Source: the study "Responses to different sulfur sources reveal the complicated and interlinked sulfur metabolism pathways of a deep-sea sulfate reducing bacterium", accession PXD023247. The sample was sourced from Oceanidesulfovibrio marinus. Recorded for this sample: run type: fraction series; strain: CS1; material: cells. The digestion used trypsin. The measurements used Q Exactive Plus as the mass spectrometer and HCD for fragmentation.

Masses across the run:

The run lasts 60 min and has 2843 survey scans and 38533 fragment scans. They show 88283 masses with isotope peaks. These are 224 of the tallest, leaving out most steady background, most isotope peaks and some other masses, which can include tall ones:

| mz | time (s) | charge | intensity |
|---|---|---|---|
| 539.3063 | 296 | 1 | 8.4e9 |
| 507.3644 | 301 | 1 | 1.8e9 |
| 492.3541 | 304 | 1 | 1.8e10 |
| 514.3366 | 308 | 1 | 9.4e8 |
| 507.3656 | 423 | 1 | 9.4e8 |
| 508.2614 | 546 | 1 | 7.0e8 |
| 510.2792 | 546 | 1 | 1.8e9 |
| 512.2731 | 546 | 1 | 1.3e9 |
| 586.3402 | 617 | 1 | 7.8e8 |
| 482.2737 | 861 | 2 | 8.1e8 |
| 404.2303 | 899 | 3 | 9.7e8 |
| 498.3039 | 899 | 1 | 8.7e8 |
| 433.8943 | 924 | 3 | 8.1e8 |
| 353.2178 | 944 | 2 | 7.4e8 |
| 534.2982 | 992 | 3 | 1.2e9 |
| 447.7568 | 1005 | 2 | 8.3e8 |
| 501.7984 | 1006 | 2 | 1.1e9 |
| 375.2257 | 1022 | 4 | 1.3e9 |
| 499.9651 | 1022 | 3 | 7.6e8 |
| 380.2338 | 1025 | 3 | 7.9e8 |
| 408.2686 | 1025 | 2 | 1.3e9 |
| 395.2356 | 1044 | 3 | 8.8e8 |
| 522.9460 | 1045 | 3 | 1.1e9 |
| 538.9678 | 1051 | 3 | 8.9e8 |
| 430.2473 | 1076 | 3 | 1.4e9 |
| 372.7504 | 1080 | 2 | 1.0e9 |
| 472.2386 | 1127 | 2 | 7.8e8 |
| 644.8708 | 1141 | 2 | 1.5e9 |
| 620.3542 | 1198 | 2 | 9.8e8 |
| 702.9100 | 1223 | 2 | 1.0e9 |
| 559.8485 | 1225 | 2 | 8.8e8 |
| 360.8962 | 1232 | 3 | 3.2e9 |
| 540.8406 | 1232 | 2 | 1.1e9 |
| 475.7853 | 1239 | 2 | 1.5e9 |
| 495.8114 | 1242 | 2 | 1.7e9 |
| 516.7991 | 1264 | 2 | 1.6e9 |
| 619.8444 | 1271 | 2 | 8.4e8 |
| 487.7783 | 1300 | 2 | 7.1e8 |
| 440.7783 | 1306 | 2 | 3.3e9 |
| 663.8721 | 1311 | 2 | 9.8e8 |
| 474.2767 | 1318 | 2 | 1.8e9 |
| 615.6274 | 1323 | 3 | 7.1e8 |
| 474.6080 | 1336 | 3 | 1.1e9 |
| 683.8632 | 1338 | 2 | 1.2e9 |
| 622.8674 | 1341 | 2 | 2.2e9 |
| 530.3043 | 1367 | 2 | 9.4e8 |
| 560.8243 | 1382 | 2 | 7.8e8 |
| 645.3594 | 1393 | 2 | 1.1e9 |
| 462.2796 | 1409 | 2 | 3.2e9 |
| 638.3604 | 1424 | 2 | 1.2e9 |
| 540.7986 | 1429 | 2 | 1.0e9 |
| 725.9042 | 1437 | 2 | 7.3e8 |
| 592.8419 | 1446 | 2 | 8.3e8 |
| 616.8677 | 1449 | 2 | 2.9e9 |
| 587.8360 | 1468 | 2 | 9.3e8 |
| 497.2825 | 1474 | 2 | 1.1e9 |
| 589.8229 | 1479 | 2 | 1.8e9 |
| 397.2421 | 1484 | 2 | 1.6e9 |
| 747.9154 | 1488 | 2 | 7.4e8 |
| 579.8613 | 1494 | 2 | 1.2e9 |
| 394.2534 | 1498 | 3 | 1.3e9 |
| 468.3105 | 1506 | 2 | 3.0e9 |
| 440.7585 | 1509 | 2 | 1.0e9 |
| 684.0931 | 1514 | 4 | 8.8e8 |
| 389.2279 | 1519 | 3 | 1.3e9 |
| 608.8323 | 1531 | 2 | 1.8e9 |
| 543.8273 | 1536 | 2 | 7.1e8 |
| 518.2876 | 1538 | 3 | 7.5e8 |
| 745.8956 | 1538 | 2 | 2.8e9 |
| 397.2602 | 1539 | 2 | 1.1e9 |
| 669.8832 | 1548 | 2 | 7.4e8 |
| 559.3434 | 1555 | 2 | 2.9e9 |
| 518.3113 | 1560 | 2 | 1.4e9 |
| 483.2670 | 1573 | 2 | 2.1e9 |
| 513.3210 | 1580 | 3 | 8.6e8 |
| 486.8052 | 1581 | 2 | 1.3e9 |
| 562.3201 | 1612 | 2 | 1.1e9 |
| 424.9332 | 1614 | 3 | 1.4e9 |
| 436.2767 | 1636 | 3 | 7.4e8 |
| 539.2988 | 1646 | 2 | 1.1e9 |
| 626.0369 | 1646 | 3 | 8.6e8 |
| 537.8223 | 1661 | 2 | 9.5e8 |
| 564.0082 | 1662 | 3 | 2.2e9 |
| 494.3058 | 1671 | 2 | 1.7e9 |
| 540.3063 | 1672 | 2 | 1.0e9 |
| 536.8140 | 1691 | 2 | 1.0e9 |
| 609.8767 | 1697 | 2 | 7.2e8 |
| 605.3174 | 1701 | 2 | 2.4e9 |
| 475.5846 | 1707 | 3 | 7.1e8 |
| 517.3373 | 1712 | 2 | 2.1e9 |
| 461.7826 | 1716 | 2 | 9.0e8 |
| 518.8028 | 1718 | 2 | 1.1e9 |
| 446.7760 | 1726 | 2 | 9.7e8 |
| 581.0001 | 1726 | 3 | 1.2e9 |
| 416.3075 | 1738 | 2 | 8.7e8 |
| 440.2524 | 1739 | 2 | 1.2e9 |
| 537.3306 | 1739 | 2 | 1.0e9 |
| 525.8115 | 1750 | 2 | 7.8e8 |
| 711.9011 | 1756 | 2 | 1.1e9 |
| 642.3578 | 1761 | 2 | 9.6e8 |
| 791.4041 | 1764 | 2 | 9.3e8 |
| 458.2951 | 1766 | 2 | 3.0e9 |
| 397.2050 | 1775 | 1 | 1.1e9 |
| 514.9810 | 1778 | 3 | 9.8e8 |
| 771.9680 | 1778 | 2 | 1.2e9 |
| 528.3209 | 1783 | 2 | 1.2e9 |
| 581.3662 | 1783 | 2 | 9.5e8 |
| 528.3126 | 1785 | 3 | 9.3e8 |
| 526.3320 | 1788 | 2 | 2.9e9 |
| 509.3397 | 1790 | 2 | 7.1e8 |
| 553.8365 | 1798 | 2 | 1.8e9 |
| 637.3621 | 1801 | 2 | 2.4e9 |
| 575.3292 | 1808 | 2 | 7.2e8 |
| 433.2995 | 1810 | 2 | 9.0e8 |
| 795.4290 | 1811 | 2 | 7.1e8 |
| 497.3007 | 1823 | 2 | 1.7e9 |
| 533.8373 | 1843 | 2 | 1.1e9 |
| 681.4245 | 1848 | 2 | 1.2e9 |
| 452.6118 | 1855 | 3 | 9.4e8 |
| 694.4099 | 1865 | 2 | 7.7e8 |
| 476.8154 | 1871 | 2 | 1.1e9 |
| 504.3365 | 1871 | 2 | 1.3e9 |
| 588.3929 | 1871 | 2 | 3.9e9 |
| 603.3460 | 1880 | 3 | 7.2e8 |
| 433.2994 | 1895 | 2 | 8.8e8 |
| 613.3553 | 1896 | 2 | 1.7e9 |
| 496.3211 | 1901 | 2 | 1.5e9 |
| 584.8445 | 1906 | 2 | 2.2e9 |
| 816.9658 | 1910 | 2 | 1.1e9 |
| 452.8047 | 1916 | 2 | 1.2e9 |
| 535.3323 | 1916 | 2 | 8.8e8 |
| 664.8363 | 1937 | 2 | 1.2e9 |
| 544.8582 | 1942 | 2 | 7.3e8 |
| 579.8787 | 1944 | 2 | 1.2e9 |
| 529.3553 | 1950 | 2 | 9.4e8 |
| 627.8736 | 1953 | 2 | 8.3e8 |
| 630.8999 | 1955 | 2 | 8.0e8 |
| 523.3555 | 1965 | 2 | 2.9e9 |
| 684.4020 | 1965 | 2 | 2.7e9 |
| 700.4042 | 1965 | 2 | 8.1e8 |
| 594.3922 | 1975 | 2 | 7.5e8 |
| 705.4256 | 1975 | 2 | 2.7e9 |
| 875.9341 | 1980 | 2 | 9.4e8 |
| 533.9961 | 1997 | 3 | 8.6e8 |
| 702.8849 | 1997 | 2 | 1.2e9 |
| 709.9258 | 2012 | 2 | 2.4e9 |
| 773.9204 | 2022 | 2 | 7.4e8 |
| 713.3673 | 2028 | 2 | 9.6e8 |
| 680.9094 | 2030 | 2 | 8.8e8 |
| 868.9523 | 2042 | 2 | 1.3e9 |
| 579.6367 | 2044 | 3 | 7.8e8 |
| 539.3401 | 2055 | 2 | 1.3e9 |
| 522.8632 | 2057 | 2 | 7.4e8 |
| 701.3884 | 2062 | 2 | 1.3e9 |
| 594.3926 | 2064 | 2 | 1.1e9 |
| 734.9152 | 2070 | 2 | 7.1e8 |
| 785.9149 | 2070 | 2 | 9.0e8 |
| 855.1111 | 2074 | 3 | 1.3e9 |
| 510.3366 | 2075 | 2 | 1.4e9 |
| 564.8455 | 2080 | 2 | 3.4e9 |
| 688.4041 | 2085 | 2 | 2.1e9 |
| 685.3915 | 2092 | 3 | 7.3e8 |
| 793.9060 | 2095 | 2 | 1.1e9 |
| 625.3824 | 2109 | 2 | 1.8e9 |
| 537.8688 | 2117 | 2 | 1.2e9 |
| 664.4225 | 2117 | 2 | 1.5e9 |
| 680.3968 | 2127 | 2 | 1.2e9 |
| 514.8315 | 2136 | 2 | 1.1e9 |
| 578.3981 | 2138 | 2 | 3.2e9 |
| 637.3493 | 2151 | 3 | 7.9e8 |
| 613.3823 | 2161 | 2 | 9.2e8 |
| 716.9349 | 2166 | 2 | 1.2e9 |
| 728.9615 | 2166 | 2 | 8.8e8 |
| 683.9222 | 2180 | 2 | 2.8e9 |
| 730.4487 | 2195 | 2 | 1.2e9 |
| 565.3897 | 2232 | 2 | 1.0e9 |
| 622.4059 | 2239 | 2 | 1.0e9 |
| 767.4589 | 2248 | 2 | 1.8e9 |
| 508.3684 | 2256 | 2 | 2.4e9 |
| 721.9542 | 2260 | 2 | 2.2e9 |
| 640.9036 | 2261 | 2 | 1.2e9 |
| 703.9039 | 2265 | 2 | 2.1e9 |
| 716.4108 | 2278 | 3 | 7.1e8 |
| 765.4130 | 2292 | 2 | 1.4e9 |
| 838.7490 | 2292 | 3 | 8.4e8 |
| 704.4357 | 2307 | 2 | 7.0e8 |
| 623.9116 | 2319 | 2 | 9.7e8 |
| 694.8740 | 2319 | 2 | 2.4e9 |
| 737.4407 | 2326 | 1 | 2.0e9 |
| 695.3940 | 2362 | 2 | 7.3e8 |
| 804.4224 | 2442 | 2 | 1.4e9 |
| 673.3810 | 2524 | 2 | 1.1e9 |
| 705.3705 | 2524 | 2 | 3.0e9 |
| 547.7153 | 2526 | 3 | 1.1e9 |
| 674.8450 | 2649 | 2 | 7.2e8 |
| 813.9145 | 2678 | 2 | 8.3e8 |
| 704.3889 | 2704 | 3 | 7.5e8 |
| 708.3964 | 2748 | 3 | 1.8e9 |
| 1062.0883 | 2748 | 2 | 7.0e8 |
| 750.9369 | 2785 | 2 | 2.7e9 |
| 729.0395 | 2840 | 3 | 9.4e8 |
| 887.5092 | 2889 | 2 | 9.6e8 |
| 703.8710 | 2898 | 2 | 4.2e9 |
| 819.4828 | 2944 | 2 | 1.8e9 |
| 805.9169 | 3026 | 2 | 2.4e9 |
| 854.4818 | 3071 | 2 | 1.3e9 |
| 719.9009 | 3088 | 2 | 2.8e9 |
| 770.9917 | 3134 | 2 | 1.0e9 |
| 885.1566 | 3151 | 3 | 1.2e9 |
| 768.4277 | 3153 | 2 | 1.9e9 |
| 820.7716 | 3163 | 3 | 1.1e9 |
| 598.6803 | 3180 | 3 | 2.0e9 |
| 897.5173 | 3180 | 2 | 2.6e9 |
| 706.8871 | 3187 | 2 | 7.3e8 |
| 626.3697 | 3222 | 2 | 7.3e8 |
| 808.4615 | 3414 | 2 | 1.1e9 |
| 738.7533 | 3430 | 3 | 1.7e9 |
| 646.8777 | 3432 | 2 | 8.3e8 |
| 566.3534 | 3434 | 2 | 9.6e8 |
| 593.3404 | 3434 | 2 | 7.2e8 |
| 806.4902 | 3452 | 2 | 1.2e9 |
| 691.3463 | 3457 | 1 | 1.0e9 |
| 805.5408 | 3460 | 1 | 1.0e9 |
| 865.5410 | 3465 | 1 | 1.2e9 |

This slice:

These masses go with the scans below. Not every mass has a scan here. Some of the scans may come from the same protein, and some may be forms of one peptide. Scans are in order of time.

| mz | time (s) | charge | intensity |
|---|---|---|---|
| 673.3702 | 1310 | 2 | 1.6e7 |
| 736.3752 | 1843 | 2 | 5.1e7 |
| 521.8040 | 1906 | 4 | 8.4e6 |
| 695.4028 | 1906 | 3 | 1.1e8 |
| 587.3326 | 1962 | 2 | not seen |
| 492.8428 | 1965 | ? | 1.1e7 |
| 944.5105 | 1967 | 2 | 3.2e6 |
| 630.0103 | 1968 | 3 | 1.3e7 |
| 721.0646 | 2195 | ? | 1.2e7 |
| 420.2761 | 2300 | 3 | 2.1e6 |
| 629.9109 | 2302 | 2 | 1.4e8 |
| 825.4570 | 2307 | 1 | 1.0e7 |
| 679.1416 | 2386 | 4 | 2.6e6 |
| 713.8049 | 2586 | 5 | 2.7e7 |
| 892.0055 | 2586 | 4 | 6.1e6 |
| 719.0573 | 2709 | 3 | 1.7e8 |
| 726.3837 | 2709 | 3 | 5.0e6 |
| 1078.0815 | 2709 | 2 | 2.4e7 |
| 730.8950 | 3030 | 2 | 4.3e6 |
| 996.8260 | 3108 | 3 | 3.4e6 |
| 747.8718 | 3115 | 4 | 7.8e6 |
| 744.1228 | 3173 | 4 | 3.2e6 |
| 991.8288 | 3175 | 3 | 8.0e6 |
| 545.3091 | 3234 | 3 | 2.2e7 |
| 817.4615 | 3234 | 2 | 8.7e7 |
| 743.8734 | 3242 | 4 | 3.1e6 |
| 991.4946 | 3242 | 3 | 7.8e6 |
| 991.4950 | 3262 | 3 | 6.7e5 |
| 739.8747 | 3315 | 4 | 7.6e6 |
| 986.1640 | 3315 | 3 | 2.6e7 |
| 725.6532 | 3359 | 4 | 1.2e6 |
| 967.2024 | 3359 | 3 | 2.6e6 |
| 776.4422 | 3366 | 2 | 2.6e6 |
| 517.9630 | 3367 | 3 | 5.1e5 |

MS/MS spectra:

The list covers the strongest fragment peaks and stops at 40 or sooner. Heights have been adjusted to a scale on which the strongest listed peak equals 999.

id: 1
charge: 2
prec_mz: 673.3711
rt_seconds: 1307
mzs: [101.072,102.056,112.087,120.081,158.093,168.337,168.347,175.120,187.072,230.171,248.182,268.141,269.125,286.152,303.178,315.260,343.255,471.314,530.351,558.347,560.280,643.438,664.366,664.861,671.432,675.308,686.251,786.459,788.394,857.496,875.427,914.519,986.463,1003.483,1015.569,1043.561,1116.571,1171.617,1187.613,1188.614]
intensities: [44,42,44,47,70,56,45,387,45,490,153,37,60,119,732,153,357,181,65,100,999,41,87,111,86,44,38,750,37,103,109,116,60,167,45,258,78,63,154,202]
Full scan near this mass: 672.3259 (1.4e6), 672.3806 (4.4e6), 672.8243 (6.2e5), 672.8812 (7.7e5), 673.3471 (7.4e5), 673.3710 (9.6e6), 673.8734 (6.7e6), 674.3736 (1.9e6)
Matched peaks: 560.280: y5+; 786.459: b5+; 303.178: y2+; 230.171: intact tag; 175.120: y1+; 343.255: b1+; 1043.561: b8+; 471.314: b2+; 1003.483: y9+; 315.260: a1+; 286.152: y2-NH3+; 914.519: b7+; 664.861: p-NH3++; 875.427: y8+; 857.496: b6+; 558.347: b3+; 664.366: p-H2O++; 671.432: b4+; 158.093: y1-NH3+; 530.351: a3+; 1171.617: b9+; 986.463: y9-NH3+; 187.072: internal-DA; 1015.569: a8+; 112.087: imm R-NH3; 101.072: imm Q; 675.308: y6+; 102.056: imm E; 643.438: a4+; 788.394: y7+
Assignment: [TMT6plex]-LQSIDAGEQR
Probability correct: 99%
Protein: PAS domain-containing protein (E8L03_03175, A0ABX6NEG6)

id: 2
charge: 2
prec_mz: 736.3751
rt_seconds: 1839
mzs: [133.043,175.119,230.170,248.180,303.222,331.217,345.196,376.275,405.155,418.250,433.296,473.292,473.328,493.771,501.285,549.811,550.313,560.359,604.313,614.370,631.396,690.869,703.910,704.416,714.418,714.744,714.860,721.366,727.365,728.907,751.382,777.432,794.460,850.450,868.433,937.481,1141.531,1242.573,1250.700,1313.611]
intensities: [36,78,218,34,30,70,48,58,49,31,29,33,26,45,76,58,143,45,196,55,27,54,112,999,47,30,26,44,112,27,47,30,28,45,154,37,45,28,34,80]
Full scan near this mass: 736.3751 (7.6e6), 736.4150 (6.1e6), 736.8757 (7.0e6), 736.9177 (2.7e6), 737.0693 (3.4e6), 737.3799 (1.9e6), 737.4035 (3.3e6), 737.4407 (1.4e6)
Matched peaks: 230.170: intact tag; 727.365: p-H2O++; 175.119: y1+; 331.217: b1+; 1141.531: b8+; 937.481: b6+; 418.250: b2+; 303.222: a1+
Assignment: [TMT6plex]-TSMQM[Oxidation]LM[Oxidation]GRR
Probability correct: 25%
Also possible: [TMT6plex]-TSM[Oxidation]QMLM[Oxidation]GRR 25%; [TMT6plex]-TSM[Oxidation]QM[Oxidation]LMGRR 5%; something else 45%
Protein: Uncharacterized protein (DQK91_22930, A0A6P1ZB49), if the peptide is right

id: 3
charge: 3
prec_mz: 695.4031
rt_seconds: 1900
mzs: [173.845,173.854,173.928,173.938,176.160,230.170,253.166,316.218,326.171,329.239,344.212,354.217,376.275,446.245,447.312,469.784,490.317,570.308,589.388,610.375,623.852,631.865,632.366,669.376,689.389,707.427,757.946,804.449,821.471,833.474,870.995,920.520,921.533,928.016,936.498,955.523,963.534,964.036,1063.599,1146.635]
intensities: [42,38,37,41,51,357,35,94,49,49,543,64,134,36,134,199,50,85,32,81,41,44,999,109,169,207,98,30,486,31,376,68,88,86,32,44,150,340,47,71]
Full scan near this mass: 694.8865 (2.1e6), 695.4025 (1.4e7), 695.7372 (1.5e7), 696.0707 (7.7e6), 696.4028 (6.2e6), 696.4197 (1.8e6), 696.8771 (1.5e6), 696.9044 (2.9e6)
Matched peaks: 632.366: b9++; 344.212: b1+; 821.471: y5+; 870.995: y13++; 230.170: intact tag; 707.427: y4+; 469.784: b6++; 689.389: b10++; 376.275: y1+; 447.312: y2+; 669.376: b4+; 757.946: y11++; 316.218: a1+; 921.533: b6-NH3+; 570.308: b3+; 610.375: y3+; 1146.635: y8+; 354.217: y4++; 326.171: internal-PEV; 623.852: b9-NH3++; 936.498: y6+; 804.449: y5-NH3+
Assignment: [TMT6plex]-NPEVIRPIDNPYAK[TMT6plex]
Probability correct: 99%
Protein: Dihydroxy-acid dehydratase (ilvD, A0A6P1ZKK4)

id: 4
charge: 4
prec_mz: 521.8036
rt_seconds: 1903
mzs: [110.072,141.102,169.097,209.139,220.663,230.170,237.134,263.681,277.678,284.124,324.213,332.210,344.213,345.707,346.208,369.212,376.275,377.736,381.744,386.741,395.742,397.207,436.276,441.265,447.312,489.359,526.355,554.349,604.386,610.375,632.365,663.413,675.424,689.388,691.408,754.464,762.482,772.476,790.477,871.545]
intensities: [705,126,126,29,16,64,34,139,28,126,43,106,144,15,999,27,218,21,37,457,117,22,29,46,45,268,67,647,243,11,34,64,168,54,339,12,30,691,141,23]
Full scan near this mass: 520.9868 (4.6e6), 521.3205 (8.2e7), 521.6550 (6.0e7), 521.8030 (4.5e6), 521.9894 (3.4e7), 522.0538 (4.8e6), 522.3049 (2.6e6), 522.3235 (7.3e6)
The same neutral mass as scan 3, in a different charge state and at about the same time. Shared peaks include that scan's b1+, b9++, b10++, y1+, y2+ and y3+.
Matched peaks: 376.275: y1+; 344.213: b1+; 230.170: intact tag; 689.388: b10++; 441.265: b2+; 447.312: y2+; 632.365: b9++; 345.707: y4-NH3++; 610.375: y3+
Assignment: [TMT6plex]-NPEVIRPIDNPYAK[TMT6plex]
Probability correct: 90%
Protein: Dihydroxy-acid dehydratase (ilvD, A0A6P1ZKK4)
Probably co-isolated: [TMT6plex]-NPIHVPADLK[TMT6plex]/3 at m/z 521.32, with 489.359: y2+; 554.349: b3+; 604.386: y3+; 675.424: y4+; 691.408: b4+; 772.476: y5+; 790.477: b5+; 871.545: y6+

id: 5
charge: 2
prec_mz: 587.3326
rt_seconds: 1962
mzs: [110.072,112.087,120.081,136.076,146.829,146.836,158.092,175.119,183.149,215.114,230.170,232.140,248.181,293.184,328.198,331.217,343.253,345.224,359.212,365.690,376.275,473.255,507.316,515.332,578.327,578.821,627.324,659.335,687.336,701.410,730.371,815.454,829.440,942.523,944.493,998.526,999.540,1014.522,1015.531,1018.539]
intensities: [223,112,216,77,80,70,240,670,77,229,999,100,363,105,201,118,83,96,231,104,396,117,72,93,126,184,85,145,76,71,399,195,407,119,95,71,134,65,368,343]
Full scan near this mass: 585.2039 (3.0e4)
Matched peaks: 230.170: intact tag; 175.119: y1+; 829.440: b5+; 730.371: b4+; 158.092: y1-NH3+; 359.212: b1+; 215.114: y2-NH3+; 328.198: y3-NH3+; 815.454: y7+; 578.821: p-NH3++; 659.335: b3+; 999.540: b7+; 578.327: p-H2O++; 942.523: b6+; 331.217: a1+; 473.255: b2+; 112.087: imm R-NH3; 232.140: y2+; 345.224: y3+; 515.332: y5+; 701.410: y6+
Assignment: [TMT6plex]-ENWAVLGR
Probability correct: 99%
Protein: ATP-binding cassette domain-containing protein (E8L03_09030, A0ABX6NEN2)

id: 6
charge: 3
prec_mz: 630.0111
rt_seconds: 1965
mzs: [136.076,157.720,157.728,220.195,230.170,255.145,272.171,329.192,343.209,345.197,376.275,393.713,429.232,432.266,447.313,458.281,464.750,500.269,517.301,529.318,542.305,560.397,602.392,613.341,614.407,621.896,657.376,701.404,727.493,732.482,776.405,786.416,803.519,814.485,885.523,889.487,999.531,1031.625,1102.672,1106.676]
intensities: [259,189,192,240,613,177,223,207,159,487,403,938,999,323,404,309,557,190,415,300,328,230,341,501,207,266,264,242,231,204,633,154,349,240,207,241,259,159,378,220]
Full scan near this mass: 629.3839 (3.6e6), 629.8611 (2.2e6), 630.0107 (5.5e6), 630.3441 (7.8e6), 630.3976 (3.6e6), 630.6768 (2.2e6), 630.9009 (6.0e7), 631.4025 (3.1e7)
Matched peaks: 776.405: y7+; 230.170: intact tag; 613.341: y6+; 542.305: y5+; 432.266: b2+; 529.318: b3+; 657.376: b4+; 999.531: b8+; 136.076: imm Y; 889.487: y8+; 272.171: y2+; 255.145: y2-NH3+; 343.209: y3+; 786.416: b5+
Assignment: [TMT6plex]-TTPQEAAALYAAQAPR
Probability correct: 99%
Protein: ATP-binding cassette domain-containing protein (E8L03_09030, A0ABX6NEN2)

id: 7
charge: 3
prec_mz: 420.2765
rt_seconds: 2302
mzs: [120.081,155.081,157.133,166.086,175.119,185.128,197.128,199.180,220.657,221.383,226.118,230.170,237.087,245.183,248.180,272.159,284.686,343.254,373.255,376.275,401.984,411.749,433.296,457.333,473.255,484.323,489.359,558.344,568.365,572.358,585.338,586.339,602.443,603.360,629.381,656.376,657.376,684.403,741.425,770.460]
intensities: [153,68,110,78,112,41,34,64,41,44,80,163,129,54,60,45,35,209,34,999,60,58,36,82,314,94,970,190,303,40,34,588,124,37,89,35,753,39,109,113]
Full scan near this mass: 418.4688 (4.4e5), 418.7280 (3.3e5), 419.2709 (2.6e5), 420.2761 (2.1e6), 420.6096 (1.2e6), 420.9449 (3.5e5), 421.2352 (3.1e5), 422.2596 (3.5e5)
Matched peaks: 376.275: y1+; 489.359: y2+; 657.376: b5+; 586.339: b4+; 473.255: b3+; 558.344: a4+; 230.170: intact tag; 602.443: y3+; 770.460: b6+; 157.133: internal-IA-CO; 629.381: a5+; 245.183: y2++; 185.128: internal-IA
Assignment: [TMT6plex]-EGGIAILK[TMT6plex]
Probability correct: 85%
Also possible: something else 15%
Protein: Dihydroxy-acid dehydratase (ilvD, A0A6P1ZKK4)

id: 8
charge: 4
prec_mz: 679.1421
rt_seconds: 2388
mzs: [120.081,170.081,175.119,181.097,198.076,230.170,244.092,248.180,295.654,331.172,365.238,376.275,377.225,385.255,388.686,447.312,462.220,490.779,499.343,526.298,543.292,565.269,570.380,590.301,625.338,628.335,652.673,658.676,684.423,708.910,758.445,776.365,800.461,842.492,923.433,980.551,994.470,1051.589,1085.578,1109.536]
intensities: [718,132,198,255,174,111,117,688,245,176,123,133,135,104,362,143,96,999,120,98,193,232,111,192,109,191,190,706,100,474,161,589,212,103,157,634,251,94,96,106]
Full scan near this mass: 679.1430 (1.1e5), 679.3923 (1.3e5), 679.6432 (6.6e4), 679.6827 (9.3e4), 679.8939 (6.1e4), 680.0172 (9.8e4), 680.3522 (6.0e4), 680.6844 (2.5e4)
Matched peaks: 708.910: y11++; 758.445: y12++; 447.312: y2+; 376.275: y1+; 499.343: b3+; 570.380: b4+; 230.170: intact tag; 842.492: b7+; 684.423: b5+; 1085.578: b9+
Assignment: [TMT6plex]-IGVANSANEIVPGHVHLDTIAK[TMT6plex]
Probability correct: 90%
Protein: Dihydroxy-acid dehydratase (ilvD, A0A6P1ZKK4)

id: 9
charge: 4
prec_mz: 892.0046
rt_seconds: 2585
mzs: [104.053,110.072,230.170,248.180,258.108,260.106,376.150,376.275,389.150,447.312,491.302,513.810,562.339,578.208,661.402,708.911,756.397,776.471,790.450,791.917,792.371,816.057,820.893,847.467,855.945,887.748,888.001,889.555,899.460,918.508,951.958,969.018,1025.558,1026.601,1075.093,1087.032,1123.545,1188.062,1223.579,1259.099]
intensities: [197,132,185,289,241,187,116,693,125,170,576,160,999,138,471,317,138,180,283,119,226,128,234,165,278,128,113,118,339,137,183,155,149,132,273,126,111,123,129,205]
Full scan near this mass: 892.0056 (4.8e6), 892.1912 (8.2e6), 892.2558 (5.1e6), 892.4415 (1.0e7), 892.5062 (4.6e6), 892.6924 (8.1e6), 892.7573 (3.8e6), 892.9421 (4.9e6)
Relative to scan 8, the neutral mass is about 851.45 Da heavier. The peaks in common include scan 8's y1+, y2+ and y11++.
Matched peaks: 376.275: y1+; 708.911: y11++; 1075.093: b18++; 230.170: intact tag; 776.471: y5+; 447.312: y2+; 847.467: b14++; 513.810: y7++; 969.018: b16++; 1025.558: b17++; 110.072: imm H; 887.748: p-NH3++++; 889.555: y6+; 888.001: p-NH3++++ isotope
Assignment: [TMT6plex]-EELNRPLIGVANSANEIVPGHVHLDTIAK[TMT6plex]
Probability correct: 90%
Protein: Dihydroxy-acid dehydratase (ilvD, A0A6P1ZKK4)

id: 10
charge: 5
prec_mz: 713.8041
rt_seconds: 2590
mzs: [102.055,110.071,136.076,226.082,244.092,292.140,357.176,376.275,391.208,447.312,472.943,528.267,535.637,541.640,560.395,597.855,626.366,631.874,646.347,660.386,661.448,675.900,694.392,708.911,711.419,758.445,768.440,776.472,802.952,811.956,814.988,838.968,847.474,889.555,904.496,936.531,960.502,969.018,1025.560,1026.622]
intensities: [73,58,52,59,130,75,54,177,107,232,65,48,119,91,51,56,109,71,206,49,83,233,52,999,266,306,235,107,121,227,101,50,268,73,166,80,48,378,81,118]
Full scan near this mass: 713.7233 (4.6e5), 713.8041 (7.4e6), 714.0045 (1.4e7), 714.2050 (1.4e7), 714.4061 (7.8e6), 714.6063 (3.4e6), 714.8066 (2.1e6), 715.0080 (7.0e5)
The same neutral mass as scan 9, in a different charge state and at about the same time. Shared peaks include that scan's b14++, b16++, b17++, y1+, y2+, y5+, y6+ and y11++.
Matched peaks: 708.911: y11++; 969.018: b16++; 758.445: y12++; 847.474: b14++; 711.419: b11++; 768.440: b12++; 675.900: b10++; 447.312: y2+; 811.956: b13++; 376.275: y1+; 904.496: b15++; 244.092: internal-NE; 802.952: b13-H2O++; 1026.622: y7+; 626.366: b9++; 391.208: internal-VPGH; 776.472: y5+; 814.988: y13++; 661.448: y4+; 1025.560: b17++; 936.531: y15++; 292.140: internal-PGH; 889.555: y6+; 102.055: imm E; 631.874: y9++; 472.943: y11+++; 226.082: internal-NE-H2O; 110.071: imm H; 597.855: b8++; 357.176: internal-ELN; 560.395: y3+; 838.968: b14-NH3++; 660.386: y10++; 960.502: b16-NH3++; 528.267: internal-PGHVH
Assignment: [TMT6plex]-EELNRPLIGVANSANEIVPGHVHLDTIAK[TMT6plex]
Probability correct: 99%
Protein: Dihydroxy-acid dehydratase (ilvD, A0A6P1ZKK4)

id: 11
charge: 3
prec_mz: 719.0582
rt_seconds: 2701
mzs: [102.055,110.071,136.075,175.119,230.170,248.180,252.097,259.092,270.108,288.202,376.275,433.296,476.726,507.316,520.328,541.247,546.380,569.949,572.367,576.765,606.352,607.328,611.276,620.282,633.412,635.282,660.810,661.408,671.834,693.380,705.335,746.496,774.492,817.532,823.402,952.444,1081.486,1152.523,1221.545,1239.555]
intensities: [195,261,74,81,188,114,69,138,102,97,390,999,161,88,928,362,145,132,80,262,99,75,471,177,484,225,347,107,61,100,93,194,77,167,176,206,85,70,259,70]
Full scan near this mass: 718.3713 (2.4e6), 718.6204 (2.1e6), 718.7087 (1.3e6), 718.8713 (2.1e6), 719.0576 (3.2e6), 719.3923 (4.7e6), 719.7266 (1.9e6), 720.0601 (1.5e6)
Matched peaks: 433.296: y2+; 520.328: y3+; 633.412: y4+; 376.275: y1+; 1221.545: b9-H2O+; 952.444: b6+; 102.055: imm E; 746.496: y5+; 230.170: intact tag; 823.402: b5+; 817.532: y6+; 259.092: internal-EE; 1081.486: b7+; 607.328: b3+; 136.075: imm Y; 1152.523: b8+; 1239.555: b9+
Assignment: [TMT6plex]-VYDSEEEASVAILSGK[TMT6plex]
Probability correct: 99%
Protein: Dihydroxy-acid dehydratase (ilvD, A0A6P1ZKK4)

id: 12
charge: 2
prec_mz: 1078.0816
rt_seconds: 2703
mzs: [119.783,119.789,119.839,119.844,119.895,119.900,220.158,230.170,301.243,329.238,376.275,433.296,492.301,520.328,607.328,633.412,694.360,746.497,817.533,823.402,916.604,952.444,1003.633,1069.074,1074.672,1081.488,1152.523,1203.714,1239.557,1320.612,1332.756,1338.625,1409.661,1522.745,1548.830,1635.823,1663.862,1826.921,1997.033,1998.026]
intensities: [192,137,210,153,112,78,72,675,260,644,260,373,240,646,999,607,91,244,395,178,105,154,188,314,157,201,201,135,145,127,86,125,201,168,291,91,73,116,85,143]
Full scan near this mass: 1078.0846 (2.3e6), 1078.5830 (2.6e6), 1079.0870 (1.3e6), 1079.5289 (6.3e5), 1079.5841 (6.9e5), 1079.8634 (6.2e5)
The same neutral mass as scan 11, in a different charge state and at about the same time. The peaks in common include scan 11's b8+, b9+, y1+, y2+, y3+, y4+, y5+ and y6+.
Matched peaks: 607.328: b3+; 230.170: intact tag; 520.328: y3+; 329.238: b1+; 633.412: y4+; 817.533: y6+; 433.296: y2+; 1069.074: p-H2O++; 1548.830: y13+; 301.243: a1+; 376.275: y1+; 746.497: y5+; 492.301: b2+; 1081.488: b7+; 1152.523: b8+; 1409.661: b11+; 1003.633: y8+; 823.402: b5+; 1522.745: b12+; 1074.672: y9+; 952.444: b6+; 1239.557: b9+; 1203.714: y10+; 1320.612: b10-H2O+; 1338.625: b10+; 1826.921: y15+; 916.604: y7+; 694.360: b4+; 1635.823: b13+; 1332.756: y11+; 1663.862: y14+
Assignment: [TMT6plex]-VYDSEEEASVAILSGK[TMT6plex]
Probability correct: 99%
Protein: Dihydroxy-acid dehydratase (ilvD, A0A6P1ZKK4)

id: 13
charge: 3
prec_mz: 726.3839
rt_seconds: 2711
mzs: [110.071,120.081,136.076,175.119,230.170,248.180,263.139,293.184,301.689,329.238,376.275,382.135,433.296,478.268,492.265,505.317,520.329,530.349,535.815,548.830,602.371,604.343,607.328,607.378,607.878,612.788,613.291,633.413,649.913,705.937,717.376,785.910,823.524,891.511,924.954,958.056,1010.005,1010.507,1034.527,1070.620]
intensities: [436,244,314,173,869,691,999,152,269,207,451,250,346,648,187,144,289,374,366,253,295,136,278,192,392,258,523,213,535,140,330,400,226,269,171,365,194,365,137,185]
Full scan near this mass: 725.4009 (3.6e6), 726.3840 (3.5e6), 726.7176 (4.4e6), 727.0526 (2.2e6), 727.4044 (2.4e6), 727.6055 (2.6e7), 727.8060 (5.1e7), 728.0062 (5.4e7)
Matched peaks: 230.170: intact tag; 376.275: y1+; 785.910: y13++; 433.296: y2+; 136.076: imm Y; 520.329: y3+; 607.328: b3+; 633.413: y4+; 329.238: b1+; 924.954: y15++; 604.343: y10-H2O++
Assignment: [TMT6plex]-VYDSEEEASVAILSGK[TMT6plex] + a sodium ion in place of a proton (+21.982 Da) (site open)
Probability correct: 40%
Also possible: something else 60%
Protein: Dihydroxy-acid dehydratase (ilvD, A0A6P1ZKK4), if the peptide is right

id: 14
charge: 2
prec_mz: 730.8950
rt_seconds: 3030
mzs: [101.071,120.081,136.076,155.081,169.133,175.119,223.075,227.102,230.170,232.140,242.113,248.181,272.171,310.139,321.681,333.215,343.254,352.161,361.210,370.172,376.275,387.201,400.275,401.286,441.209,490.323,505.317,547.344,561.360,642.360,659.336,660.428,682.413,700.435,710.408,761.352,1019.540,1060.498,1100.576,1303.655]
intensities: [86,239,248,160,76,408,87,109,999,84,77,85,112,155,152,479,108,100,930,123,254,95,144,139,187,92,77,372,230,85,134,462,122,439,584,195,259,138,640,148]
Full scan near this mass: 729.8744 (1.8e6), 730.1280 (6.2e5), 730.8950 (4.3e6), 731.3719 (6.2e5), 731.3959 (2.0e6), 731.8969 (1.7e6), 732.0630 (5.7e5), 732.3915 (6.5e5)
Matched peaks: 230.170: intact tag; 361.210: b1+; 1100.576: y10+; 333.215: a1+; 700.435: y6+; 175.119: y1+; 761.352: b5+; 401.286: y3+; 1060.498: b8+
Assignment: [TMT6plex]-MPGMDGLELLR
Probability correct: 90%
Protein: Sigma-54-dependent Fis family transcriptional regulator (DQK91_12770, A0A6P1ZFT8)

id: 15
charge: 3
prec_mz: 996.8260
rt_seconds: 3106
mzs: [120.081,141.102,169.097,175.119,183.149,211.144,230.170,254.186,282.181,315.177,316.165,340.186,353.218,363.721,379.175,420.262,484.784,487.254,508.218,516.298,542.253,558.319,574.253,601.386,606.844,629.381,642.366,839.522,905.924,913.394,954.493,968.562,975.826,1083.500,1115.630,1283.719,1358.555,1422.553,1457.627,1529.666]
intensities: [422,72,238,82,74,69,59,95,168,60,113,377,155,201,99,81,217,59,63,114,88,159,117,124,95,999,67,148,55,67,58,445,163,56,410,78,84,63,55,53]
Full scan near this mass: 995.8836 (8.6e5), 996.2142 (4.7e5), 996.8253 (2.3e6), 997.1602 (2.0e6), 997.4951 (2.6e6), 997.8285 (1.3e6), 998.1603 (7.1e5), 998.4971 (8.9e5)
Matched peaks: 629.381: b5+; 968.562: b8+; 120.081: imm F; 1115.630: b9+; 340.186: internal-PIE; 169.097: internal-PA; 282.181: internal-PAI; 353.218: internal-PAIA; 839.522: b7+; 601.386: a5+; 574.253: y10++; 516.298: b4+; 316.165: internal-FPA; 379.175: y3+; 542.253: y10-CH4SO++; 1358.555: y12-CH4SO+; 175.119: y1+; 1283.719: b11+; 183.149: internal-IP-CO; 141.102: internal-PA-CO; 211.144: internal-IP; 913.394: y8-CH4SO+; 1422.553: y12+; 508.218: y4+; 315.177: y3-CH4SO+; 230.170: intact tag; 487.254: internal-PIEF; 1083.500: y10-CH4SO+; 1457.627: y13-CH4SO+
Assignment: [TMT6plex]-TAGGIPIEFPAIAVC[Carbamidomethyl]DGLAM[Oxidation]NHEGM[Oxidation]R
Probability correct: 90%
Protein: Dihydroxy-acid dehydratase (ilvD, A0A6P1ZKK4)

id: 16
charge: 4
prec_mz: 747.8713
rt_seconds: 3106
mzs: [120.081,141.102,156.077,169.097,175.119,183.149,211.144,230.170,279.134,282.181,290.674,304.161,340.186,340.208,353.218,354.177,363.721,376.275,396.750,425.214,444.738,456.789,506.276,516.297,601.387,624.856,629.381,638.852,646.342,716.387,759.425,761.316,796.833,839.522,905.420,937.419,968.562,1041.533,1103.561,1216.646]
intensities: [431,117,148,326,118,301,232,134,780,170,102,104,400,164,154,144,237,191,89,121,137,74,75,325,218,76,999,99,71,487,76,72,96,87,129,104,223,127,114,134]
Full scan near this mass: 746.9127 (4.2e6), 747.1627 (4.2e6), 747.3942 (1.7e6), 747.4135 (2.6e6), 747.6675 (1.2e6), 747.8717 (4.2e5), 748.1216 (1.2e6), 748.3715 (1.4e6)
Same neutral mass as scan 15, in a different charge state and at about the same time. Recurring here: scan 15's b4+, b5+, b7+, b8+ and y1+.
Matched peaks: 629.381: b5+; 120.081: imm F; 340.186: internal-PIE; 516.297: b4+; 968.562: b8+; 601.387: a5+; 282.181: internal-PAI; 353.218: internal-PAIA; 230.170: intact tag; 905.420: y17-CH4SO++; 175.119: y1+; 937.419: y17++; 796.833: y14++; 839.522: b7+; 761.316: y13++
Assignment: [TMT6plex]-TAGGIPIEFPAIAVC[Carbamidomethyl]DGLAM[Oxidation]NHEGM[Oxidation]R
Probability correct: 90%
Protein: Dihydroxy-acid dehydratase (ilvD, A0A6P1ZKK4)

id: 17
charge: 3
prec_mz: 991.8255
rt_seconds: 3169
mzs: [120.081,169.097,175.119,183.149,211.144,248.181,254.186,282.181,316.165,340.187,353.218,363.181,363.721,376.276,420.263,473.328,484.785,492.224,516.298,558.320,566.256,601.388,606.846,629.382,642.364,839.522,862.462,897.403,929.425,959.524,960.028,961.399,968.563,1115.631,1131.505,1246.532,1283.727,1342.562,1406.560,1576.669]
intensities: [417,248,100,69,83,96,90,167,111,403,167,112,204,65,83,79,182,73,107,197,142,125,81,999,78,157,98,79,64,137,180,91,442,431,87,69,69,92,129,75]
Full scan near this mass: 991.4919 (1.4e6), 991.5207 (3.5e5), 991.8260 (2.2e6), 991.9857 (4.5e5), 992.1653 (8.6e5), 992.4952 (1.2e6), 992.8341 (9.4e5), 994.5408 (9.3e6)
Matched peaks: 629.382: b5+; 968.563: b8+; 1115.631: b9+; 120.081: imm F; 340.187: internal-PIE; 169.097: internal-PA; 353.218: internal-PAIA; 282.181: internal-PAI; 839.522: b7+; 566.256: y10++; 1406.560: y12+; 601.388: a5+; 363.181: y3+; 316.165: internal-FPA; 516.298: b4+; 175.119: y1+; 1342.562: y12-CH4SO+; 961.399: y8+; 1131.505: y10+; 211.144: internal-IP; 897.403: y8-CH4SO+; 1576.669: y14+; 492.224: y4+; 1246.532: y11+; 183.149: internal-IP-CO; 1283.727: b11+; 929.425: y17++
Assignment: [TMT6plex]-TAGGIPIEFPAIAVC[Carbamidomethyl]DGLAM[Oxidation]NHEGMR selected as M+1
Probability correct: 95%
Protein: Dihydroxy-acid dehydratase (ilvD, A0A6P1ZKK4)

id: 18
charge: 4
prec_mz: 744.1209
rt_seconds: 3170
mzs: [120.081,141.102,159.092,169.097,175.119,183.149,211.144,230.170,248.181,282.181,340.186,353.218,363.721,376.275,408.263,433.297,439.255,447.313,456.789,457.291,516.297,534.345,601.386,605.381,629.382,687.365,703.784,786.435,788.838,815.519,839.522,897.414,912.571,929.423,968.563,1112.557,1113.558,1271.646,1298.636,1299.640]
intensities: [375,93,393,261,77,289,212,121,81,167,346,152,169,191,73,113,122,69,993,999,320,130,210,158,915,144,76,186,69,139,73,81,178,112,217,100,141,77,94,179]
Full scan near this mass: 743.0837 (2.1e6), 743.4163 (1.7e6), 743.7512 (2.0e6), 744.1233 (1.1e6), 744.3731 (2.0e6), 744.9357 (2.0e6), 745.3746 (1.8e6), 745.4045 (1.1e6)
Matched peaks: 629.382: b5+; 120.081: imm F; 340.186: internal-PIE; 516.297: b4+; 968.563: b8+; 601.386: a5+; 282.181: internal-PAI; 353.218: internal-PAIA; 230.170: intact tag; 929.423: y17++; 175.119: y1+; 703.784: y12++; 839.522: b7+; 788.838: y14++
Assignment: [TMT6plex]-TAGGIPIEFPAIAVC[Carbamidomethyl]DGLAM[Oxidation]NHEGMR selected as M+1
Probability correct: 65%
Also possible: [TMT6plex]-TAGGIPIEFPAIAVC[Carbamidomethyl]DGLAMNHEGM[Oxidation]R selected as M+1 25%
Protein: Dihydroxy-acid dehydratase (ilvD, A0A6P1ZKK4)

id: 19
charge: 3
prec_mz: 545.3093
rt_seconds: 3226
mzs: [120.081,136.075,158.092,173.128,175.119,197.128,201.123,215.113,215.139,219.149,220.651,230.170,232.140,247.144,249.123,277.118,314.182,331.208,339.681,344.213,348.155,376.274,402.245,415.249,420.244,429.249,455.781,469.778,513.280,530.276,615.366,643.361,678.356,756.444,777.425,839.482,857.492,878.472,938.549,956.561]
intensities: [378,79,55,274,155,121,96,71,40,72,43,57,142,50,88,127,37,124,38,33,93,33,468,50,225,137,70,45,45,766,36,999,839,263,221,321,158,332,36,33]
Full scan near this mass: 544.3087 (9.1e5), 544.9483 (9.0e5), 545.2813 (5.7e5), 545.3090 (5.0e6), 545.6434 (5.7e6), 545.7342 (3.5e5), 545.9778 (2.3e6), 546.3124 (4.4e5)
Matched peaks: 643.361: b4+; 678.356: y6+; 530.276: b3+; 402.245: y4+; 120.081: imm F; 878.472: y8+; 839.482: b6-H2O+; 173.128: internal-TV-CO; 756.444: b5+; 777.425: y7+; 857.492: b6+; 175.119: y1+; 232.140: y2+; 277.118: internal-FE; 331.208: y3+; 197.128: internal-IT-H2O; 201.123: internal-TV; 348.155: internal-FEA; 249.123: internal-FE-CO; 219.149: internal-VF-CO; 215.113: y2-NH3+; 230.170: intact tag; 158.092: y1-NH3+; 247.144: internal-VF; 415.249: b2+; 513.280: y5-H2O+; 215.139: internal-IT; 339.681: y6++; 314.182: y3-NH3+; 938.549: b7-H2O+; 615.366: a4+; 956.561: b7+; 344.213: b1+
Assignment: [TMT6plex]-NADLITVFEAVGR
Probability correct: 99%
Protein: Dihydroxy-acid dehydratase (ilvD, A0A6P1ZKK4)

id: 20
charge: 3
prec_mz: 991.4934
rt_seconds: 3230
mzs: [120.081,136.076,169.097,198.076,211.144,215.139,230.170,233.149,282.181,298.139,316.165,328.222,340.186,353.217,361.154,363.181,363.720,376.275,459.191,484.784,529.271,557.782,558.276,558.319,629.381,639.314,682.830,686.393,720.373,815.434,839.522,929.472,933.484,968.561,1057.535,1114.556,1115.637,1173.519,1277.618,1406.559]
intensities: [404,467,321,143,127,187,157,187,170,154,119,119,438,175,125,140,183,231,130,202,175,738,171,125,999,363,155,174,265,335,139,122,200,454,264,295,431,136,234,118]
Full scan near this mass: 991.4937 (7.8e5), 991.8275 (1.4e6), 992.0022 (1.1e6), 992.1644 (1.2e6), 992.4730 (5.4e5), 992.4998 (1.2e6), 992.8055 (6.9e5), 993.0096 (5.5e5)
Against scan 16, this peptide measures about 16.00 Da lighter. The peaks in common include scan 16's b5+, b7+ and b8+.
Matched peaks: 629.381: b5+; 968.561: b8+; 340.186: internal-PIE; 1115.637: b9+; 120.081: imm F; 353.217: internal-PAIA; 282.181: internal-PAI; 230.170: intact tag; 363.181: y3+; 839.522: b7+; 316.165: internal-FPA; 1406.559: y12+
Assignment: [TMT6plex]-TAGGIPIEFPAIAVC[Carbamidomethyl]DGLAM[Oxidation]NHEGMR
Probability correct: 60%
Also possible: something else 40%
Protein: Dihydroxy-acid dehydratase (ilvD, A0A6P1ZKK4), if the peptide is right

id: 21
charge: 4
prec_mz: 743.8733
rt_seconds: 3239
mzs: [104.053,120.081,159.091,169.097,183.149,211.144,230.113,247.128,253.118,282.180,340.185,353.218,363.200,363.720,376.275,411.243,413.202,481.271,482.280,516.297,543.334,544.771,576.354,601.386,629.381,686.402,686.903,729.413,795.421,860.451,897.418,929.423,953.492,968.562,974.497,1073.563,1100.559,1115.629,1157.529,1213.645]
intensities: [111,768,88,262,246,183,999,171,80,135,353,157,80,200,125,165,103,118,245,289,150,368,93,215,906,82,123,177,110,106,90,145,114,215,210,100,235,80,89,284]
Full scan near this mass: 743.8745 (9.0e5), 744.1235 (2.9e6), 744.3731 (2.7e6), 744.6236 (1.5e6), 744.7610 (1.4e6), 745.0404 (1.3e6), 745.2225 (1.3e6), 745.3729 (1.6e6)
Matched peaks: 629.381: b5+; 120.081: imm F; 340.185: internal-PIE; 516.297: b4+; 601.386: a5+; 968.562: b8+; 353.218: internal-PAIA; 929.423: y17++; 282.180: internal-PAI; 104.053: imm M; 897.418: y17-CH4SO++; 1115.629: b9+
Assignment: [TMT6plex]-TAGGIPIEFPAIAVC[Carbamidomethyl]DGLAM[Oxidation]NHEGMR
Probability correct: 40%
Also possible: [TMT6plex]-TAGGIPIEFPAIAVC[Carbamidomethyl]DGLAMNHEGM[Oxidation]R 20%; something else 40%
Protein: Dihydroxy-acid dehydratase (ilvD, A0A6P1ZKK4), if the peptide is right

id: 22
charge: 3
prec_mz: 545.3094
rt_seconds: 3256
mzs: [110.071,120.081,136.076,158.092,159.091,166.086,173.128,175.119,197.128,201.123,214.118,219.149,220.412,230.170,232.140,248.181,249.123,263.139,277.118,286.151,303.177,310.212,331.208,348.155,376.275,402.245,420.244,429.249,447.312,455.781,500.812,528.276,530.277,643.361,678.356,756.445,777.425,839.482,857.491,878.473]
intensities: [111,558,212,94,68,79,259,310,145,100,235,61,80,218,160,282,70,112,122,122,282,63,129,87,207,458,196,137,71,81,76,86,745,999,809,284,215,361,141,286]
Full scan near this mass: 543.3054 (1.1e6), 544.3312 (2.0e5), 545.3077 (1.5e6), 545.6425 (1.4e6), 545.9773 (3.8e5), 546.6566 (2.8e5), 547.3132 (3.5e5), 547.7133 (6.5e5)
Same precursor as scan 19. Recurring here: that scan's b6+, y1+, y2+, y3+, y4+, y6+, y7+ and y8+.
Matched peaks: 643.361: b4+; 678.356: y6+; 530.277: b3+; 120.081: imm F; 402.245: y4+; 839.482: b6-H2O+; 175.119: y1+; 878.473: y8+; 756.445: b5+; 173.128: internal-TV-CO; 230.170: intact tag; 777.425: y7+; 232.140: y2+; 857.491: b6+; 331.208: y3+; 277.118: internal-FE; 201.123: internal-TV; 158.092: y1-NH3+; 348.155: internal-FEA; 249.123: internal-FE-CO
Assignment: [TMT6plex]-NADLITVFEAVGR
Probability correct: 99%
Protein: Dihydroxy-acid dehydratase (ilvD, A0A6P1ZKK4)

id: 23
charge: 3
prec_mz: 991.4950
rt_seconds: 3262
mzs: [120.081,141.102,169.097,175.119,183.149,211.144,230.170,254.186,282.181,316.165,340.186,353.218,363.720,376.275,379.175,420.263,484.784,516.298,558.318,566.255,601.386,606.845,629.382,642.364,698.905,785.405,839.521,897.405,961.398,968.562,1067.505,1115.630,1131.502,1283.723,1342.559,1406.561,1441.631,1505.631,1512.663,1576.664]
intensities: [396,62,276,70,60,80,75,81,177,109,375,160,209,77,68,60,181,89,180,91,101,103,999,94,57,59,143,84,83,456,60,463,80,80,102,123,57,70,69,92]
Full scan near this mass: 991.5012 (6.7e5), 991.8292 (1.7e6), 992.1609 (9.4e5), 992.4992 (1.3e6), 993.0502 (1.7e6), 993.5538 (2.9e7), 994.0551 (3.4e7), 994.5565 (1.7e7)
Compared with scan 16, the neutral mass is about 15.99 Da lighter. Recurring here: that scan's b4+, b5+, b7+, b8+ and y1+.
Matched peaks: 629.382: b5+; 1115.630: b9+; 968.562: b8+; 120.081: imm F; 340.186: internal-PIE; 169.097: internal-PA; 282.181: internal-PAI; 353.218: internal-PAIA; 839.521: b7+; 1406.561: y12+; 316.165: internal-FPA; 1342.559: y12-CH4SO+; 601.386: a5+; 1576.664: y14+; 566.255: y10++; 516.298: b4+; 897.405: y8-CH4SO+; 961.398: y8+; 211.144: internal-IP; 1283.723: b11+; 1131.502: y10+; 230.170: intact tag; 175.119: y1+; 1505.631: y13+; 1512.663: y14-CH4SO+; 379.175: y3+; 141.102: internal-PA-CO; 183.149: internal-IP-CO; 1067.505: y10-CH4SO+; 1441.631: y13-CH4SO+
Assignment: [TMT6plex]-TAGGIPIEFPAIAVC[Carbamidomethyl]DGLAMNHEGM[Oxidation]R
Probability correct: 85%
Also possible: [TMT6plex]-TAGGIPIEFPAIAVC[Carbamidomethyl]DGLAM[Oxidation]NHEGMR 10%
Protein: Dihydroxy-acid dehydratase (ilvD, A0A6P1ZKK4)

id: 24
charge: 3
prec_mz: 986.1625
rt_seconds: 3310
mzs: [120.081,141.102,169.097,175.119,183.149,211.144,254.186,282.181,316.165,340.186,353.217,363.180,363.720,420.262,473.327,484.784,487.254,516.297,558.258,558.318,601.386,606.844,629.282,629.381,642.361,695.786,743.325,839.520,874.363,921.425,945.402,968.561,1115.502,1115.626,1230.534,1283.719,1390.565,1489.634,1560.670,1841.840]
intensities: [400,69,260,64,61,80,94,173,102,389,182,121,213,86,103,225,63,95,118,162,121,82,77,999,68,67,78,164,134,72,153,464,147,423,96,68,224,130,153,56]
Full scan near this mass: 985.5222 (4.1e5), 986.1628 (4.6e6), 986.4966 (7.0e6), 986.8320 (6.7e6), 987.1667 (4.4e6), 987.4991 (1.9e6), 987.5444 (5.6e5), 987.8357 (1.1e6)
Compared with scan 23, this peptide measures about 16.00 Da lighter. The peaks in common include that scan's b4+, b5+, b7+, b8+, b9+, b11+ and y1+. Shifted by that mass, divided by the ion's charge: that scan's y3+ to 363.180, y8+ to 945.402, y10+ to 1115.502, y10++ to 558.258, y12+ to 1390.565.
Matched peaks: 629.381: b5+; 968.561: b8+; 1115.626: b9+; 120.081: imm F; 340.186: internal-PIE; 169.097: internal-PA; 1390.565: y12+; 353.217: internal-PAIA; 282.181: internal-PAI; 839.520: b7+; 1560.670: y14+; 945.402: y8+; 1115.502: y10+; 874.363: y7+; 1489.634: y13+; 601.386: a5+; 363.180: y3+; 558.258: y10++; 316.165: internal-FPA; 1230.534: y11+; 516.297: b4+; 211.144: internal-IP; 743.325: y6+; 629.282: y5+; 921.425: y17++; 141.102: internal-PA-CO; 1283.719: b11+; 695.786: y12++; 175.119: y1+; 487.254: internal-PIEF; 183.149: internal-IP-CO; 1841.840: y17+
Assignment: [TMT6plex]-TAGGIPIEFPAIAVC[Carbamidomethyl]DGLAMNHEGMR
Probability correct: 99%
Protein: Dihydroxy-acid dehydratase (ilvD, A0A6P1ZKK4)

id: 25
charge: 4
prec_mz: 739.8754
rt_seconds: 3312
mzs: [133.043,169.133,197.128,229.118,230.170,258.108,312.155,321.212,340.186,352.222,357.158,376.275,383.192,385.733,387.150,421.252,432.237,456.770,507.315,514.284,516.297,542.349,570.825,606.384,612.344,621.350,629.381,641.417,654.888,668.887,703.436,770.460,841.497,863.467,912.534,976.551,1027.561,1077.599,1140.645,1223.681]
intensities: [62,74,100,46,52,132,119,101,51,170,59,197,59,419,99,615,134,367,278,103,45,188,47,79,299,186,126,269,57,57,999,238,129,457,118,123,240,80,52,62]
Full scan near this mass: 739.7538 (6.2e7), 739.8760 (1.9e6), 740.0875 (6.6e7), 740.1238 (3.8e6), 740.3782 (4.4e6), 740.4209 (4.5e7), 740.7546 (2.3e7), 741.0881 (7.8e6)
Matched peaks: 629.381: b5+; 133.043: imm C(cam); 230.170: intact tag; 516.297: b4+
Assignment: [TMT6plex]-TAGGIPIEFPAIAVC[Carbamidomethyl]DGLAMNHEGMR
Probability correct: 60%
Also possible: [TMT6plex]-ANC[Carbamidomethyl]GEYHAVIDQDLAYALTNMK[TMT6plex] selected as M+1 5%; something else 35%
Protein: Dihydroxy-acid dehydratase (ilvD, A0A6P1ZKK4), if the peptide is right
Probably co-isolated: [TMT6plex]-AAAVVEAADLTLC[Carbamidomethyl]PVMK[TMT6plex]/3 at m/z 739.75, with 376.275: y1+; 507.315: y2+; 542.349: b4+; 606.384: y3+; 641.417: b5+; 703.436: y4+; 770.460: b6+; 841.497: b7+; 863.467: y5+; 912.534: b8+; 976.551: y6+; 1027.561: b9+; 1077.599: y7+; 1140.645: b10+

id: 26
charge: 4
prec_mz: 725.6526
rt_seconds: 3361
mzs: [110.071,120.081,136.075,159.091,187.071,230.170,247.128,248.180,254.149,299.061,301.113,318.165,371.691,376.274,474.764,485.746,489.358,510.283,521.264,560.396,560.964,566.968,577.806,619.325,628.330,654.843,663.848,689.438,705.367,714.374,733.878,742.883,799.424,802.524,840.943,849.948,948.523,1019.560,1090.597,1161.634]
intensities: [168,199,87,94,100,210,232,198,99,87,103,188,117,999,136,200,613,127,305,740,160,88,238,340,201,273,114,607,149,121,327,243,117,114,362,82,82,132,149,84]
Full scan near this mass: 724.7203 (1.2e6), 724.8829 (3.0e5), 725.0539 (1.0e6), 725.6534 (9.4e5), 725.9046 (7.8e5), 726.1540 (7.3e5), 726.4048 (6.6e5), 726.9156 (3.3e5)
Matched peaks: 376.274: y1+; 560.396: y3+; 489.358: y2+; 689.438: y4+; 840.943: b14-H2O++; 619.325: b9-H2O++; 733.878: b12-H2O++; 521.264: b7++; 654.843: b10-H2O++; 742.883: b12++; 577.806: b8++; 230.170: intact tag; 628.330: b9++; 485.746: b6++; 110.071: imm H; 705.367: b11-H2O++; 714.374: b11++; 799.424: b13++; 371.691: b4++; 663.848: b10++; 802.524: y5+; 301.113: internal-GEN; 187.071: internal-DA; 849.948: b14++
Assignment: [TMT6plex]-DM[Oxidation]LHLDALTATGLTVGENLEALK[TMT6plex]
Probability correct: 99%
Protein: Dihydroxy-acid dehydratase (ilvD, A0A6P1ZKK4)

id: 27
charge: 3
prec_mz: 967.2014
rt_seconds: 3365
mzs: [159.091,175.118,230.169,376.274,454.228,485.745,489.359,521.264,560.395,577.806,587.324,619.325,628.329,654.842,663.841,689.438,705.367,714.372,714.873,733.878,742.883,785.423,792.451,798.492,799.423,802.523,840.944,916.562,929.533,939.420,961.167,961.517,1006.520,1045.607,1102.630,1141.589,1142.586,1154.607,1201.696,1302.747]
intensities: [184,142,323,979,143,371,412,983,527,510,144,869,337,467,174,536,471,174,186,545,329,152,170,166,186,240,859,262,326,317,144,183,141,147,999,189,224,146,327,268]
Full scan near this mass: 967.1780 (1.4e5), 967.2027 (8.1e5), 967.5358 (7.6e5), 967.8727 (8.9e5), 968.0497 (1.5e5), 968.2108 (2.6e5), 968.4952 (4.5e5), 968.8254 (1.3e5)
The same neutral mass as scan 26, in a different charge state and at about the same time. Shared peaks include scan 26's b11++, b12++, b13++, y1+, y2+, y3+, y4+ and y5+.
Matched peaks: 1102.630: y8+; 521.264: b7++; 376.274: y1+; 619.325: b9-H2O++; 840.944: b14-H2O++; 733.878: b12-H2O++; 689.438: y4+; 560.395: y3+; 577.806: b8++; 705.367: b11-H2O++; 654.842: b10-H2O++; 489.359: y2+; 485.745: b6++; 628.329: b9++; 742.883: b12++; 1201.696: y9+; 230.169: intact tag; 1302.747: y10+; 916.562: y6+; 802.523: y5+; 714.873: b11++ isotope; 799.423: b13++; 961.517: p-NH3+++; 714.372: b11++; 1045.607: y7+; 1154.607: b8+
Assignment: [TMT6plex]-DM[Oxidation]LHLDALTATGLTVGENLEALK[TMT6plex]
Probability correct: 99%
Protein: Dihydroxy-acid dehydratase (ilvD, A0A6P1ZKK4)

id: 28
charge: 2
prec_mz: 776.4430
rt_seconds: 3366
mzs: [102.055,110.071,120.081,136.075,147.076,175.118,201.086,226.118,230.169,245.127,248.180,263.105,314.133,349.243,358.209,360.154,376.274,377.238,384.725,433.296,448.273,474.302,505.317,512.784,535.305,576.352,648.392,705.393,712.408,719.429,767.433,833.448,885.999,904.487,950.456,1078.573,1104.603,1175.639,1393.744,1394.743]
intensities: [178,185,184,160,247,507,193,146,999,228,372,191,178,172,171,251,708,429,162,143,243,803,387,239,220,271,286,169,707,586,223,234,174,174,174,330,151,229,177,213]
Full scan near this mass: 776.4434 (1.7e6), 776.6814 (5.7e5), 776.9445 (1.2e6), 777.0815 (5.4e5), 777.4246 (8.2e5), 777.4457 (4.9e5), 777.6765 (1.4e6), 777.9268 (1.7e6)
Matched peaks: 230.169: intact tag; 474.302: y4+; 719.429: b5+; 175.118: y1+; 377.238: b1+; 1078.573: b8+; 648.392: b4+; 360.154: internal-PFD; 448.273: b2+; 833.448: y7+; 1175.639: y11+; 245.127: y2-NH3+; 767.433: p-H2O++; 535.305: b3+; 120.081: imm F; 904.487: y8+; 349.243: a1+; 358.209: y3-NH3+; 1104.603: y10+
Assignment: [TMT6plex]-FASLAPFDVLSR
Probability correct: 99%
Protein: ATP-binding cassette domain-containing protein (E8L03_09030, A0ABX6NEN2)

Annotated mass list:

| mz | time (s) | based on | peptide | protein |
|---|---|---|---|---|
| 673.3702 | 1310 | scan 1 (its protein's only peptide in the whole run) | [TMT6plex]-LQSIDAGEQR | PAS domain-containing protein (A0ABX6NEG6) (rests on one peptide) |
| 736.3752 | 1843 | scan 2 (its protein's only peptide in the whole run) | [TMT6plex]-TSMQM[Oxidation]LM[Oxidation]GRR (only a guess) | Uncharacterized protein (A0A6P1ZB49), if the peptide is right (rests on one peptide) |
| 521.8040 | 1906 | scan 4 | [TMT6plex]-NPEVIRPIDNPYAK[TMT6plex] | ilvD |
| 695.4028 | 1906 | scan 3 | [TMT6plex]-NPEVIRPIDNPYAK[TMT6plex] | ilvD |
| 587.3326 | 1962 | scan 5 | [TMT6plex]-ENWAVLGR | ATP-binding cassette domain-containing protein (A0ABX6NEN2) |
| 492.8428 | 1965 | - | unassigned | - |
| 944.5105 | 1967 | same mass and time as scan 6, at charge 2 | [TMT6plex]-TTPQEAAALYAAQAPR | ATP-binding cassette domain-containing protein (A0ABX6NEN2) |
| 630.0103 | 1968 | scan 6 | [TMT6plex]-TTPQEAAALYAAQAPR | ATP-binding cassette domain-containing protein (A0ABX6NEN2) |
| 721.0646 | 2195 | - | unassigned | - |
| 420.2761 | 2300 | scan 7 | [TMT6plex]-EGGIAILK[TMT6plex] | ilvD |
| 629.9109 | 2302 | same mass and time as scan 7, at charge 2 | [TMT6plex]-EGGIAILK[TMT6plex] | ilvD |
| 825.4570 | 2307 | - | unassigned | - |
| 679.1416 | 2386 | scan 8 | [TMT6plex]-IGVANSANEIVPGHVHLDTIAK[TMT6plex] | ilvD |
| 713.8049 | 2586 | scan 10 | [TMT6plex]-EELNRPLIGVANSANEIVPGHVHLDTIAK[TMT6plex] | ilvD |
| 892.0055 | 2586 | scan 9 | [TMT6plex]-EELNRPLIGVANSANEIVPGHVHLDTIAK[TMT6plex] | ilvD |
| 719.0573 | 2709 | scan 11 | [TMT6plex]-VYDSEEEASVAILSGK[TMT6plex] | ilvD |
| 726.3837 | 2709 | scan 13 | [TMT6plex]-VYDSEEEASVAILSGK[TMT6plex] + a sodium ion in place of a proton (+21.982 Da) (site open) (only a guess) | ilvD, if the peptide is right |
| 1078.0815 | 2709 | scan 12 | [TMT6plex]-VYDSEEEASVAILSGK[TMT6plex] | ilvD |
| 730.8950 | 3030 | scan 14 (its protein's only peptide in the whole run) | [TMT6plex]-MPGMDGLELLR | Sigma-54-dependent Fis family transcriptional regulator (A0A6P1ZFT8) (rests on one peptide) |
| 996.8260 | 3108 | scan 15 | [TMT6plex]-TAGGIPIEFPAIAVC[Carbamidomethyl]DGLAM[Oxidation]NHEGM[Oxidation]R | ilvD |
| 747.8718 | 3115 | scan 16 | [TMT6plex]-TAGGIPIEFPAIAVC[Carbamidomethyl]DGLAM[Oxidation]NHEGM[Oxidation]R | ilvD |
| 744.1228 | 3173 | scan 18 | [TMT6plex]-TAGGIPIEFPAIAVC[Carbamidomethyl]DGLAM[Oxidation]NHEGMR selected as M+1 (site uncertain) | ilvD |
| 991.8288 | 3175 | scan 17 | [TMT6plex]-TAGGIPIEFPAIAVC[Carbamidomethyl]DGLAM[Oxidation]NHEGMR selected as M+1 | ilvD |
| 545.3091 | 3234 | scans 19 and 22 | [TMT6plex]-NADLITVFEAVGR | ilvD |
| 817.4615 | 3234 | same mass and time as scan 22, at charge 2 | [TMT6plex]-NADLITVFEAVGR | ilvD |
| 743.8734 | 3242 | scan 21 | [TMT6plex]-TAGGIPIEFPAIAVC[Carbamidomethyl]DGLAM[Oxidation]NHEGMR (only a guess) | ilvD, if the peptide is right |
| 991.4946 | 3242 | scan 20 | [TMT6plex]-TAGGIPIEFPAIAVC[Carbamidomethyl]DGLAM[Oxidation]NHEGMR (uncertain) | ilvD, if the peptide is right |
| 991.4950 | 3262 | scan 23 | [TMT6plex]-TAGGIPIEFPAIAVC[Carbamidomethyl]DGLAMNHEGM[Oxidation]R (site uncertain) | ilvD |
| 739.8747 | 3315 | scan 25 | [TMT6plex]-TAGGIPIEFPAIAVC[Carbamidomethyl]DGLAMNHEGMR (uncertain) | ilvD, if the peptide is right |
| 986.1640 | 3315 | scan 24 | [TMT6plex]-TAGGIPIEFPAIAVC[Carbamidomethyl]DGLAMNHEGMR | ilvD |
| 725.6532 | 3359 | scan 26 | [TMT6plex]-DM[Oxidation]LHLDALTATGLTVGENLEALK[TMT6plex] | ilvD |
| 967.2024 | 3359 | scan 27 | [TMT6plex]-DM[Oxidation]LHLDALTATGLTVGENLEALK[TMT6plex] | ilvD |
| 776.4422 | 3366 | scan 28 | [TMT6plex]-FASLAPFDVLSR | ATP-binding cassette domain-containing protein (A0ABX6NEN2) |
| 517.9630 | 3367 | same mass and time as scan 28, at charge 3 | [TMT6plex]-FASLAPFDVLSR | ATP-binding cassette domain-containing protein (A0ABX6NEN2) |

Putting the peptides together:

- Scans 3, 4, 7, 8, 9, 10, 11, 12, 15, 16, 17, 18, 19, 22, 23, 24, 26 and 27: 8 peptides of Dihydroxy-acid dehydratase (ilvD, A0A6P1ZKK4). These scans cover residues 27-55, 63-88, 154-166, 331-353, 358-379 and 407-422 of its 559 residues. Scans 13, 20, 21 and 25 may belong here too.
- Scans 5, 6 and 28: 3 peptides of ATP-binding cassette domain-containing protein (E8L03_09030, A0ABX6NEN2). These scans cover residues 247-262, 311-318 and 397-408 of its 526 residues.